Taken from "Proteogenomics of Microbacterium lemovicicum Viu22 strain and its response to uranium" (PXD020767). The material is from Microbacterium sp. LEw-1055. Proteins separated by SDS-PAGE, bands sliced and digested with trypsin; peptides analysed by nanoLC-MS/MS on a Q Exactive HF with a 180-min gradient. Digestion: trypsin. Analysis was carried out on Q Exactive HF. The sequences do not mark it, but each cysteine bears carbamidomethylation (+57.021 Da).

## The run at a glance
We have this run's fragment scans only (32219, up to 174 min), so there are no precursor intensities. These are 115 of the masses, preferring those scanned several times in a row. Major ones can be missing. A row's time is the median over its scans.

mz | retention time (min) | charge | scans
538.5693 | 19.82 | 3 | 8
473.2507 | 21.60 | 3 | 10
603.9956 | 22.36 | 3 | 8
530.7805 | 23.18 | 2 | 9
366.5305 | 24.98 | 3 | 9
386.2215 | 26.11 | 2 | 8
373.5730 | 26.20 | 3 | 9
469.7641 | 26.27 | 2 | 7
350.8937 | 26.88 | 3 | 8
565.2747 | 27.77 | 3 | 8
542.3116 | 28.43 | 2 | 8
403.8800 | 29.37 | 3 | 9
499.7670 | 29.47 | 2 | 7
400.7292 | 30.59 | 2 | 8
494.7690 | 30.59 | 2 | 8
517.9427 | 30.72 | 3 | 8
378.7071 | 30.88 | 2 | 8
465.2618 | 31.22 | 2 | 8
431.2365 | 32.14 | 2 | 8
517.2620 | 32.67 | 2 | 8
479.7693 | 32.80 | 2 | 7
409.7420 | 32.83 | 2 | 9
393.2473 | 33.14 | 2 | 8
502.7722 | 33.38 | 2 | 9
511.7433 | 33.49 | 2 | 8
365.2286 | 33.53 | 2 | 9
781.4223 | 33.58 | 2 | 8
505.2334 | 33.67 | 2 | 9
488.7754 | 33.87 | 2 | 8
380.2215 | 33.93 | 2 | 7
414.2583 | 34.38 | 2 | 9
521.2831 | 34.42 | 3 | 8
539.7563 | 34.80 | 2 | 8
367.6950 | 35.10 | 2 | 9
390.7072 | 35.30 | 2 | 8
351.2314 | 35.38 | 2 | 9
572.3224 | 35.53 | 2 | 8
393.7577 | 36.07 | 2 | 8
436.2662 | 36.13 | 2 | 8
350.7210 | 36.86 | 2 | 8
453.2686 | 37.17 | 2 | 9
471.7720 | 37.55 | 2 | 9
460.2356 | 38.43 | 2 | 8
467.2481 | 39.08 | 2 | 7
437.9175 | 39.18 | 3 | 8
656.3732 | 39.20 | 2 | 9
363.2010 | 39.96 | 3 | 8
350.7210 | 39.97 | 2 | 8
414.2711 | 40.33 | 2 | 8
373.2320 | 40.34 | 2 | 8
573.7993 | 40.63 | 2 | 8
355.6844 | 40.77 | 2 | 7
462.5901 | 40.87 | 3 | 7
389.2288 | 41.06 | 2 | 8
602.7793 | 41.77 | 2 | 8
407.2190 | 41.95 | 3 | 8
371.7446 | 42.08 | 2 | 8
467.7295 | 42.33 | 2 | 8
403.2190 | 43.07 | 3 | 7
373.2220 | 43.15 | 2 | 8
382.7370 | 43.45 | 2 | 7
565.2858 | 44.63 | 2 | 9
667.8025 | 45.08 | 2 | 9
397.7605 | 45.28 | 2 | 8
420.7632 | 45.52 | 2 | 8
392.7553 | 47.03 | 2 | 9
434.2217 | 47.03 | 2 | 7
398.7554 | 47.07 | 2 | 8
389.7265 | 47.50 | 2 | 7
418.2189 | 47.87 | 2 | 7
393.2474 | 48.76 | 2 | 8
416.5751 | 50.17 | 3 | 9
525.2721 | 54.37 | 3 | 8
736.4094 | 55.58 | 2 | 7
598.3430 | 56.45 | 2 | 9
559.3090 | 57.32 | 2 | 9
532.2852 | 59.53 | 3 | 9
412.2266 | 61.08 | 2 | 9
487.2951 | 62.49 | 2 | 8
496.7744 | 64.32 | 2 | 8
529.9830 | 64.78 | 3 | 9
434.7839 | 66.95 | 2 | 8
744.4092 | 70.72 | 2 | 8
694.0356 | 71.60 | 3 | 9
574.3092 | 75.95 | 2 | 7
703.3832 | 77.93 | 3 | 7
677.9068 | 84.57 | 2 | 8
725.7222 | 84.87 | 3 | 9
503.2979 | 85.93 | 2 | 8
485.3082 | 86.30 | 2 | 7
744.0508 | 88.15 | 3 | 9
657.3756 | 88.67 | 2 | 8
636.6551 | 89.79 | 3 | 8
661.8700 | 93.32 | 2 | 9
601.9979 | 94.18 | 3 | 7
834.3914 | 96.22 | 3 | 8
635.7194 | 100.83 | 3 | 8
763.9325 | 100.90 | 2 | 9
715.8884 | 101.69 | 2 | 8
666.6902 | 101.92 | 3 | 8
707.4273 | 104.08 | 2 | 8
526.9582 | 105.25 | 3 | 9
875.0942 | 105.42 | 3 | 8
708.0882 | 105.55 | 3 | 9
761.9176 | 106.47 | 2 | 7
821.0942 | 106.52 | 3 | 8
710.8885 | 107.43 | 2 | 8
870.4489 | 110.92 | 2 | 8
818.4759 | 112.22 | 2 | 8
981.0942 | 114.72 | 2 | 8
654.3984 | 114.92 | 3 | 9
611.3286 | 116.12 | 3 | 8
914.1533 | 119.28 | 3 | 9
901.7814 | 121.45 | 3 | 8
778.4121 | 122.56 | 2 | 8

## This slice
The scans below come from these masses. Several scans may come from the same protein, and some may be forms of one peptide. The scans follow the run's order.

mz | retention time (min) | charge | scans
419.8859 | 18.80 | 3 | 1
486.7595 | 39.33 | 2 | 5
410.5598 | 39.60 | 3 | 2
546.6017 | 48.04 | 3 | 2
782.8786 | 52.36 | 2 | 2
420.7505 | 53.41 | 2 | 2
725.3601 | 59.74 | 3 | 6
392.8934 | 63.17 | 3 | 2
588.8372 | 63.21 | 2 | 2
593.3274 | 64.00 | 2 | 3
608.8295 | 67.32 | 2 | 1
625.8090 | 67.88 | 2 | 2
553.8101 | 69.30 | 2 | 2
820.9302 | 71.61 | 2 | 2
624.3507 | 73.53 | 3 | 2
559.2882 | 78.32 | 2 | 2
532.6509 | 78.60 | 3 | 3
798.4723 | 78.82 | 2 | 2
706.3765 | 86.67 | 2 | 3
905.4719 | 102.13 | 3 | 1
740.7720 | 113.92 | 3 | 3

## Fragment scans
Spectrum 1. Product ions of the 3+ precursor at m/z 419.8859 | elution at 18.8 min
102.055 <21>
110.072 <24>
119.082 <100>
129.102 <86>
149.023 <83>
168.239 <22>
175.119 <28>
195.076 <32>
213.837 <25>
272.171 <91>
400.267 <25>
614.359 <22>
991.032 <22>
Top hit: TQVDEADVKPR
Certainty: good
Peak assignments: 175.119 is y1+ | 272.171 is y2+ | 400.267 is y3+ | 614.359 is y5+ | 102.055 is E immonium

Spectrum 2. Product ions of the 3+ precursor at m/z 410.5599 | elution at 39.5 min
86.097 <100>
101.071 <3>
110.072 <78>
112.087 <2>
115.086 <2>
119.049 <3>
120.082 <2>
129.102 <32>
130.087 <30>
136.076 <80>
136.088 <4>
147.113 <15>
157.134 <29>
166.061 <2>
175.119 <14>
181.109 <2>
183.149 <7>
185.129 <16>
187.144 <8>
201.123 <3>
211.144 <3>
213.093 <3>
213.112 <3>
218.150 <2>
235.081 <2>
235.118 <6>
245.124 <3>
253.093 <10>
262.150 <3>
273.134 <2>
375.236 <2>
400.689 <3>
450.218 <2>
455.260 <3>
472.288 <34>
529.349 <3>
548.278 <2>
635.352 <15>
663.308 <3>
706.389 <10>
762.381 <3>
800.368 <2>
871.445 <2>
Top hit: HDLYRDVLAK
Certainty: firm
Peak assignments: 147.113 is y1+ | 218.150 is y2+ | 253.093 is b2+ | 800.368 is b6+ | 400.689 is b6++ | 450.218 is b7++ | 129.102 is y1-H2O+ | 130.087 is y1-NH3+ | 201.123 is y2-NH3+ | 235.081 is b2-H2O+ | 157.134 is internal LA-CO | 185.129 is internal LA | 86.097 is L/I immonium | 110.072 is H immonium | 112.087 is R-NH3 immonium | 136.076 is Y immonium

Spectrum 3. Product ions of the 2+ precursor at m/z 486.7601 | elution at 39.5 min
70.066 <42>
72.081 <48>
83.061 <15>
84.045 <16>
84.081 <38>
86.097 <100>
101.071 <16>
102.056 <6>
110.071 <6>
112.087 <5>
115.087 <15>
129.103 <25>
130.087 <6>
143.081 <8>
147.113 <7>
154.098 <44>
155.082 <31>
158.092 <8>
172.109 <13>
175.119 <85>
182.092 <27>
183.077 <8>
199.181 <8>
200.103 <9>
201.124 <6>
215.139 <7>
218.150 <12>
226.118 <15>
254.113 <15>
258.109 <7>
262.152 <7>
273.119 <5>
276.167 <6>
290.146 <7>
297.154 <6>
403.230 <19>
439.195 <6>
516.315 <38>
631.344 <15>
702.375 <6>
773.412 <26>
Top hit: QAAADLIDR
Certainty: firm
Peak assignments: 175.119 is y1+ | 290.146 is y2+ | 403.230 is y3+ | 516.315 is y4+ | 631.344 is y5+ | 702.375 is y6+ | 773.412 is y7+ | 200.103 is b2+ | 158.092 is y1-NH3+ | 273.119 is y2-NH3+ | 182.092 is b2-H2O+ | 183.077 is b2-NH3+ | 254.113 is b3-NH3+ | 439.195 is b5-H2O+ | 101.071 is a1+ | 172.109 is a2+ | 115.087 is internal AA-CO | 143.081 is internal AA | 258.109 is internal AAD | 84.045 is Q-NH3 immonium | 86.097 is L/I immonium | 112.087 is R-NH3 immonium

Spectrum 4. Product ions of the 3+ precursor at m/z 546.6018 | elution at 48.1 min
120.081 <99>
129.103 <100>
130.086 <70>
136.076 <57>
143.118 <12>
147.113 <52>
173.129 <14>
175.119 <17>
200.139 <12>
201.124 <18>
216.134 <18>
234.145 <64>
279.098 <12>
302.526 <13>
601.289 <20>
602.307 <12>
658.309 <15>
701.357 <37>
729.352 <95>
Top hit: TRDLDGAHIDYFSK
Certainty: good
Peak assignments: 147.113 is y1+ | 234.145 is y2+ | 601.289 is b5+ | 658.309 is b6+ | 729.352 is b7+ | 129.103 is y1-H2O+ | 130.086 is y1-NH3+ | 216.134 is y2-H2O+ | 701.357 is a7+ | 279.098 is internal DY | 120.081 is F immonium | 136.076 is Y immonium

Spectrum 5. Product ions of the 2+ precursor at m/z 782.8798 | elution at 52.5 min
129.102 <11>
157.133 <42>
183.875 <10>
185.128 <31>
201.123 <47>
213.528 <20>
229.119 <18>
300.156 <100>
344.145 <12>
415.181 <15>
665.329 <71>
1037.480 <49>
Top hit: LADLDPSSTPGYSGGK
Certainty: good
Peak assignments: 665.329 is y7+ | 1037.480 is y11+ | 185.128 is b2+ | 300.156 is b3+ | 129.102 is y1-H2O+ | 157.133 is a2+ | 201.123 is internal DL-CO | 229.119 is internal DL | 344.145 is internal DLD | 415.181 is internal ADLD

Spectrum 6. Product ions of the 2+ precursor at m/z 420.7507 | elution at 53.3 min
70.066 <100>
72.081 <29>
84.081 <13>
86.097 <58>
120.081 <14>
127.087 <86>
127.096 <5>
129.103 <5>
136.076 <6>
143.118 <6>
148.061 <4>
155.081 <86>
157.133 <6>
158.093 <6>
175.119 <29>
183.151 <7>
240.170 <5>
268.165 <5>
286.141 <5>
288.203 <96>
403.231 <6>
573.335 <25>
Top hit: GPLAVDLR
Certainty: firm
Peak assignments: 175.119 is y1+ | 288.203 is y2+ | 403.231 is y3+ | 573.335 is y5+ | 155.081 is b2+ | 268.165 is b3+ | 158.093 is y1-NH3+ | 127.087 is a2+ | 240.170 is a3+ | 286.141 is internal AVD | 70.066 is P immonium | 72.081 is V immonium | 86.097 is L/I immonium

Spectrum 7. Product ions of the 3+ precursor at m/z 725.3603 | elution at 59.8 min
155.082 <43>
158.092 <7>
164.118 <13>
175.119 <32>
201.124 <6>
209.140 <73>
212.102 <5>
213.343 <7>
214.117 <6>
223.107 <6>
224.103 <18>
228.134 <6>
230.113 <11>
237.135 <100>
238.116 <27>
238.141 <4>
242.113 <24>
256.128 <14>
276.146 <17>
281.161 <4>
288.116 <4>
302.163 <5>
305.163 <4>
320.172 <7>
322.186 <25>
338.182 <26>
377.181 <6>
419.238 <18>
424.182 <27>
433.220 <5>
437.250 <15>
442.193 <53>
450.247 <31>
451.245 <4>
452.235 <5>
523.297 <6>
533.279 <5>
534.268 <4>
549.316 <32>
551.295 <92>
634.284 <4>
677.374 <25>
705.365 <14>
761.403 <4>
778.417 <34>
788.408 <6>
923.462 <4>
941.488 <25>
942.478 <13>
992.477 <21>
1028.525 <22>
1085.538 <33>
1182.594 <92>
Top hit: no peptide assigned

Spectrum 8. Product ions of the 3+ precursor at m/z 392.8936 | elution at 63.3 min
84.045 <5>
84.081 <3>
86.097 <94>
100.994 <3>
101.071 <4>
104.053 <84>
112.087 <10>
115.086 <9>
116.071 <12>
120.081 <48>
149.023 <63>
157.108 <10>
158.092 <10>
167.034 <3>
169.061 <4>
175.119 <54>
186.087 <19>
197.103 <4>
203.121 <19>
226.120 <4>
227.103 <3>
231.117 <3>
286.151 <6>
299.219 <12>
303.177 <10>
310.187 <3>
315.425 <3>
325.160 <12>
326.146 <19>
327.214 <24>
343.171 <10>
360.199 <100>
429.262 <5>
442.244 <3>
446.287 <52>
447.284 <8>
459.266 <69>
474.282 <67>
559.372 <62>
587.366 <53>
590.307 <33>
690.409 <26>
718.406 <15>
Top hit: RGLFLMVGQR
Certainty: firm
Peak assignments: 175.119 is y1+ | 303.177 is y2+ | 360.199 is y3+ | 459.266 is y4+ | 590.307 is y5+ | 327.214 is b3+ | 474.282 is b4+ | 587.366 is b5+ | 718.406 is b6+ | 157.108 is y1-H2O+ | 158.092 is y1-NH3+ | 286.151 is y2-NH3+ | 343.171 is y3-NH3+ | 442.244 is y4-NH3+ | 197.103 is b2-NH3+ | 310.187 is b3-NH3+ | 299.219 is a3+ | 446.287 is a4+ | 559.372 is a5+ | 690.409 is a6+ | 186.087 is internal GQ | 203.121 is internal MV-CO | 231.117 is internal MV | 84.045 is Q-NH3 immonium | 86.097 is L/I immonium | 101.071 is Q immonium | 104.053 is M immonium | 112.087 is R-NH3 immonium | 120.081 is F immonium

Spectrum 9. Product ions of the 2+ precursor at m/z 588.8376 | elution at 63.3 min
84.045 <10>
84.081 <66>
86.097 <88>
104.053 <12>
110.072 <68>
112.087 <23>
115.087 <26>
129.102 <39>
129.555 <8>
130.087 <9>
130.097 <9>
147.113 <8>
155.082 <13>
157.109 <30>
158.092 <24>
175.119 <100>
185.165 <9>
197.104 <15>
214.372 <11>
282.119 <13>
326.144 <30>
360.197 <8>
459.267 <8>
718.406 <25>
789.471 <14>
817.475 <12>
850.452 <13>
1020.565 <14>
Same neutral mass as scan 8, at another charge and at about the same time. Shared peaks include that scan's b6+, y1+, y3+ and y4+.
Top hit: RGLFLMVGQR
Certainty: firm
Peak assignments: 175.119 is y1+ | 360.197 is y3+ | 459.267 is y4+ | 850.452 is y7+ | 1020.565 is y9+ | 718.406 is b6+ | 817.475 is b7+ | 157.109 is y1-H2O+ | 158.092 is y1-NH3+ | 197.104 is b2-NH3+ | 84.045 is Q-NH3 immonium | 86.097 is L/I immonium | 104.053 is M immonium | 112.087 is R-NH3 immonium

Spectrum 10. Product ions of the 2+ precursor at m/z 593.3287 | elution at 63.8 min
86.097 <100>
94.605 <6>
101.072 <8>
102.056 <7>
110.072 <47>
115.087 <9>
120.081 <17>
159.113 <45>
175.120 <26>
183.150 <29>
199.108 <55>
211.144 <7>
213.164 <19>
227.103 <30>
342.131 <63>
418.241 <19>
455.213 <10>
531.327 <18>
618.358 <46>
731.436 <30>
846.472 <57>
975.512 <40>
Top hit: LPEDLSLATAR
Certainty: firm
Peak assignments: 175.120 is y1+ | 418.241 is y4+ | 531.327 is y5+ | 618.358 is y6+ | 731.436 is y7+ | 846.472 is y8+ | 975.512 is y9+ | 211.144 is b2+ | 455.213 is b4+ | 183.150 is a2+ | 199.108 is internal PE-CO | 227.103 is internal PE | 342.131 is internal PED | 86.097 is L/I immonium | 102.056 is E immonium

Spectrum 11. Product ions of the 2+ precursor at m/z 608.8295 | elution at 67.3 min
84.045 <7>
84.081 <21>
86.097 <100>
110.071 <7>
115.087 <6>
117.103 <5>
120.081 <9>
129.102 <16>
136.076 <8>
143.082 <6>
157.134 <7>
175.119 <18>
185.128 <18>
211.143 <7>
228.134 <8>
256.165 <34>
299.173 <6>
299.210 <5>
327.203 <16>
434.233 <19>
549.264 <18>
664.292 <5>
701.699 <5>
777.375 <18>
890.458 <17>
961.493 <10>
Top hit: AAIALLDDASTR
Certainty: firm
Peak assignments: 175.119 is y1+ | 434.233 is y4+ | 549.264 is y5+ | 664.292 is y6+ | 777.375 is y7+ | 890.458 is y8+ | 961.493 is y9+ | 143.082 is b2+ | 256.165 is b3+ | 327.203 is b4+ | 115.087 is a2+ | 299.210 is a4+ | 157.134 is internal AI-CO | 185.128 is internal AI | 86.097 is L/I immonium

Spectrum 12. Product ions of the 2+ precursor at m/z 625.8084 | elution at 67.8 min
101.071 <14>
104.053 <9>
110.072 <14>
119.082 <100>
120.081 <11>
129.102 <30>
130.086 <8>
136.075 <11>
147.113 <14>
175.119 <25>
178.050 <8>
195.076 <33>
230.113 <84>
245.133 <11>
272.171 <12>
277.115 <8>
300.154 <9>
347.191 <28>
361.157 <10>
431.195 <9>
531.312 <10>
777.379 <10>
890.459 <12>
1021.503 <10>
Top hit: TQMLMDAIAEK
Certainty: firm
Peak assignments: 147.113 is y1+ | 347.191 is y3+ | 531.312 is y5+ | 777.379 is y7+ | 890.459 is y8+ | 1021.503 is y9+ | 230.113 is b2+ | 361.157 is b3+ | 129.102 is y1-H2O+ | 130.086 is y1-NH3+ | 300.154 is internal DAI | 431.195 is internal LMDA | 101.071 is Q immonium | 104.053 is M immonium

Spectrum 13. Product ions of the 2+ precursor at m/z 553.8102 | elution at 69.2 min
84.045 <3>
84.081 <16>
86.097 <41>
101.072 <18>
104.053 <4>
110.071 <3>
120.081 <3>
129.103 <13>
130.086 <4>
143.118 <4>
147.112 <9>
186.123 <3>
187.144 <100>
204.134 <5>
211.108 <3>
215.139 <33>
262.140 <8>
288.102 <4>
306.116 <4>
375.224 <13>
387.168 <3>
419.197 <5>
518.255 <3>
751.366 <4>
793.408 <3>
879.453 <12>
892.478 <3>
Top hit: TLVSSMIIDK
Certainty: firm
Peak assignments: 147.112 is y1+ | 262.140 is y2+ | 375.224 is y3+ | 793.408 is y7+ | 892.478 is y8+ | 215.139 is b2+ | 129.103 is y1-H2O+ | 130.086 is y1-NH3+ | 187.144 is a2+ | 419.197 is internal SSMI | 84.081 is K-NH3 immonium | 86.097 is L/I immonium | 104.053 is M immonium

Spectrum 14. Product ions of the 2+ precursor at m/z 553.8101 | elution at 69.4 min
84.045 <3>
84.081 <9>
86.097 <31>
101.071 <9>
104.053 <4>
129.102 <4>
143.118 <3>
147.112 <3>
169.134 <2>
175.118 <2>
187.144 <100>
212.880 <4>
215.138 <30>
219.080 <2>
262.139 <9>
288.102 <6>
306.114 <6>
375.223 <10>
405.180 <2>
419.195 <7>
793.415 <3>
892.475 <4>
Same precursor as scan 13 and at about the same time. Shared peaks include scan 13's b2+, y1+, y2+, y3+, y7+ and y8+.
Top hit: TLVSSMIIDK
Certainty: firm
Peak assignments: 147.112 is y1+ | 262.139 is y2+ | 375.223 is y3+ | 793.415 is y7+ | 892.475 is y8+ | 215.138 is b2+ | 129.102 is y1-H2O+ | 187.144 is a2+ | 219.080 is internal SM | 288.102 is internal SSM-H2O | 306.114 is internal SSM | 405.180 is internal VSSM | 419.195 is internal SSMI | 84.081 is K-NH3 immonium | 86.097 is L/I immonium | 104.053 is M immonium

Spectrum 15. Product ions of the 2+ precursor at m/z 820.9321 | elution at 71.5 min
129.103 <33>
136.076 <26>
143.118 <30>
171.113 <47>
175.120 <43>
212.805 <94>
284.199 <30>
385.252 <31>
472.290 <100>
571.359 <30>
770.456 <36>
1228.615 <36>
Top hit: LGLEAEEEQAVSPIR
Certainty: firm
Peak assignments: 175.120 is y1+ | 385.252 is y3+ | 472.290 is y4+ | 571.359 is y5+ | 770.456 is y7+ | 1228.615 is y11+ | 171.113 is b2+ | 284.199 is b3+ | 143.118 is a2+

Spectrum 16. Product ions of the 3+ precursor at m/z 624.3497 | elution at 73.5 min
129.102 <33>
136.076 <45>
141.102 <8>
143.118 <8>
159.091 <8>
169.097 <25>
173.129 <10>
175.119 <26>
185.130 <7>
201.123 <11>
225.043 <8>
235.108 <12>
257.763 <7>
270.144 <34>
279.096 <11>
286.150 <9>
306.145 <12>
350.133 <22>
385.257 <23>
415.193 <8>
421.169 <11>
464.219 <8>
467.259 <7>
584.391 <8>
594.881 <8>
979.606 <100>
Top hit: SSIADYAALPAVQAKPLR
Certainty: tentative
Peak assignments: 175.119 is y1+ | 385.257 is y3+ | 584.391 is y5+ | 979.606 is y9+ | 270.144 is b3-H2O+ | 141.102 is internal PA-CO | 169.097 is internal PA | 173.129 is internal SI-CO | 185.130 is internal IA | 201.123 is internal SI | 235.108 is internal YA | 279.096 is internal DY | 306.145 is internal YAA | 350.133 is internal ADY | 421.169 is internal ADYA | 467.259 is internal PAVQA | 136.076 is Y immonium

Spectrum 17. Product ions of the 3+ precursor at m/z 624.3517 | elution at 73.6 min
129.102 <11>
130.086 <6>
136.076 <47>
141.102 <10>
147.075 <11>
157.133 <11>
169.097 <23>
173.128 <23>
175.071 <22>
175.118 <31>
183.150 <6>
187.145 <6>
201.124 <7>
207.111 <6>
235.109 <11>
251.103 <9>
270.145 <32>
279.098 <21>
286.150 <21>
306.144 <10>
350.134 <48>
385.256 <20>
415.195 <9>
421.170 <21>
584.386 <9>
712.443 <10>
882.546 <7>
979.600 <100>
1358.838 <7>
Top hit: SSIADYAALPAVQAKPLR
Certainty: good
Peak assignments: 175.118 is y1+ | 385.256 is y3+ | 584.386 is y5+ | 712.443 is y6+ | 882.546 is y8+ | 979.600 is y9+ | 175.071 is b2+ | 270.145 is b3-H2O+ | 147.075 is a2+ | 141.102 is internal PA-CO | 169.097 is internal PA | 173.128 is internal SI-CO | 201.124 is internal SI | 207.111 is internal YA-CO | 235.109 is internal YA | 251.103 is internal DY-CO | 279.098 is internal DY | 306.144 is internal YAA | 350.134 is internal ADY | 421.170 is internal ADYA | 136.076 is Y immonium

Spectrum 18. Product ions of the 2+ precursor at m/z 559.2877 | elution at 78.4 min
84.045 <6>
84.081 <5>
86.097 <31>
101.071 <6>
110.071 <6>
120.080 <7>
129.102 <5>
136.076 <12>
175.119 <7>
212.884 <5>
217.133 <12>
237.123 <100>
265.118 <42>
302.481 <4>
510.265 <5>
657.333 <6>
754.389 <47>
Top hit: TYVPFSFTR
Certainty: firm
Peak assignments: 175.119 is y1+ | 510.265 is y4+ | 657.333 is y5+ | 754.389 is y6+ | 265.118 is b2+ | 237.123 is a2+ | 120.080 is F immonium | 136.076 is Y immonium

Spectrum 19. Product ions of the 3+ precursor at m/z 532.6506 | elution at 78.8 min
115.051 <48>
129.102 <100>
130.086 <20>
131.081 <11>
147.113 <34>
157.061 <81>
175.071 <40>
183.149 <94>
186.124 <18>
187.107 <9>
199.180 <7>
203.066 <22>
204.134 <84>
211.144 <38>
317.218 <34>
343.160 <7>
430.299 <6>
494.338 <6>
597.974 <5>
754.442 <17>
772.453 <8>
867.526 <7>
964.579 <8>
Top hit: SDPLLGLKENVIIGK
Certainty: good
Peak assignments: 147.113 is y1+ | 204.134 is y2+ | 317.218 is y3+ | 430.299 is y4+ | 772.453 is y7+ | 203.066 is b2+ | 129.102 is y1-H2O+ | 130.086 is y1-NH3+ | 186.124 is y2-H2O+ | 187.107 is y2-NH3+ | 754.442 is y7-H2O+ | 175.071 is a2+ | 343.160 is internal ENV

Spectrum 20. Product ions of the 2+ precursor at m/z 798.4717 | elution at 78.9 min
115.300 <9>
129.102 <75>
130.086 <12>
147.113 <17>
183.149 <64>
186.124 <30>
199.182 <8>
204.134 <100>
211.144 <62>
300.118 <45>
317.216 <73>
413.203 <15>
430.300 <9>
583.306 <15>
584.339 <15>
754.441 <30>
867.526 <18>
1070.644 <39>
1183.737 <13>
The same neutral mass as scan 19, at another charge and at about the same time. The peaks in common include scan 19's y1+, y2+, y3+ and y4+.
Top hit: SDPLLGLKENVIIGK
Certainty: firm
Peak assignments: 147.113 is y1+ | 204.134 is y2+ | 317.216 is y3+ | 430.300 is y4+ | 1070.644 is y10+ | 1183.737 is y11+ | 300.118 is b3+ | 413.203 is b4+ | 583.306 is b6+ | 129.102 is y1-H2O+ | 130.086 is y1-NH3+ | 186.124 is y2-H2O+ | 754.441 is y7-H2O+ | 183.149 is internal PL-CO | 211.144 is internal PL

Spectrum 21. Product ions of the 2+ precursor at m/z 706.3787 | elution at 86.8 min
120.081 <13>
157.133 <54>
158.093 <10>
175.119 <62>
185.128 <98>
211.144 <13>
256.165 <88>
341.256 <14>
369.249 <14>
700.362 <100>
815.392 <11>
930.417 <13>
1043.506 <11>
Top hit: ALALLDDPAELDR
Certainty: firm
Peak assignments: 175.119 is y1+ | 700.362 is y6+ | 815.392 is y7+ | 930.417 is y8+ | 1043.506 is y9+ | 185.128 is b2+ | 256.165 is b3+ | 369.249 is b4+ | 158.093 is y1-NH3+ | 157.133 is a2+ | 341.256 is a4+

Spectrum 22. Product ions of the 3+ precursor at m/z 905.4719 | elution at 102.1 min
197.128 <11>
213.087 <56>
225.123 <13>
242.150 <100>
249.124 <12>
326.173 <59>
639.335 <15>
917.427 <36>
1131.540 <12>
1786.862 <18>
Top hit: IQFTPDLLPSDVTGVTIYDQQAHR
Certainty: tentative
Peak assignments: 639.335 is y5+ | 917.427 is y7+ | 1131.540 is y9+ | 1786.862 is y16+ | 242.150 is b2+ | 225.123 is b2-NH3+ | 213.087 is internal PD | 249.124 is internal FT | 326.173 is internal PDL

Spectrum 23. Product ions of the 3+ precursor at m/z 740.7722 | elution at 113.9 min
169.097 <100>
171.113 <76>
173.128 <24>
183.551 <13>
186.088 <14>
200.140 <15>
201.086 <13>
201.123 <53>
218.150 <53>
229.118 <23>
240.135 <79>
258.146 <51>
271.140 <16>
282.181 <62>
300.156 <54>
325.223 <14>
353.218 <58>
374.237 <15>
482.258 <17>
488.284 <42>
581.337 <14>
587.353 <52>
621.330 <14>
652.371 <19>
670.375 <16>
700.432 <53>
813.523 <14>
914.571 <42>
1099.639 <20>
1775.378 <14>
Top hit: AVSIVEAVPALAGQTILVNGVAK
Certainty: firm
Peak assignments: 218.150 is y2+ | 374.237 is y4+ | 488.284 is y5+ | 587.353 is y6+ | 700.432 is y7+ | 813.523 is y8+ | 914.571 is y9+ | 1099.639 is y11+ | 171.113 is b2+ | 258.146 is b3+ | 670.375 is b7+ | 200.140 is y2-H2O+ | 201.123 is y2-NH3+ | 240.135 is b3-H2O+ | 353.218 is b4-H2O+ | 581.337 is b6-H2O+ | 652.371 is b7-H2O+ | 169.097 is internal PA | 186.088 is internal GQ | 201.086 is internal EA | 229.118 is internal VE | 271.140 is internal VNG | 282.181 is internal PAL | 300.156 is internal VEA

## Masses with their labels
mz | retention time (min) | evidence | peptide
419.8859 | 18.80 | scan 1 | TQVDEADVKPR
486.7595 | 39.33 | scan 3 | QAAADLIDR
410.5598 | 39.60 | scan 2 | HDLYRDVLAK
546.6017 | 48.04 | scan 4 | TRDLDGAHIDYFSK
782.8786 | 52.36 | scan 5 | LADLDPSSTPGYSGGK
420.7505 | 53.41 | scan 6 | GPLAVDLR
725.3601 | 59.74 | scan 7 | unknown
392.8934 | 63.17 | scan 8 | RGLFLMVGQR
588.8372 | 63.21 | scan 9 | RGLFLMVGQR
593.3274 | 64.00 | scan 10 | LPEDLSLATAR
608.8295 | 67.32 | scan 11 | AAIALLDDASTR
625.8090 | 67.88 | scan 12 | TQMLMDAIAEK
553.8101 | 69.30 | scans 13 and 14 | TLVSSMIIDK
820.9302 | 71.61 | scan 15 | LGLEAEEEQAVSPIR
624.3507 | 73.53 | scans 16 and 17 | SSIADYAALPAVQAKPLR
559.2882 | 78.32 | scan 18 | TYVPFSFTR
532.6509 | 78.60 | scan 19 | SDPLLGLKENVIIGK
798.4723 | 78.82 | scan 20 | SDPLLGLKENVIIGK
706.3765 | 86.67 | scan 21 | ALALLDDPAELDR
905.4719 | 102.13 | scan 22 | IQFTPDLLPSDVTGVTIYDQQAHR (uncertain)
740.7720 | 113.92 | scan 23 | AVSIVEAVPALAGQTILVNGVAK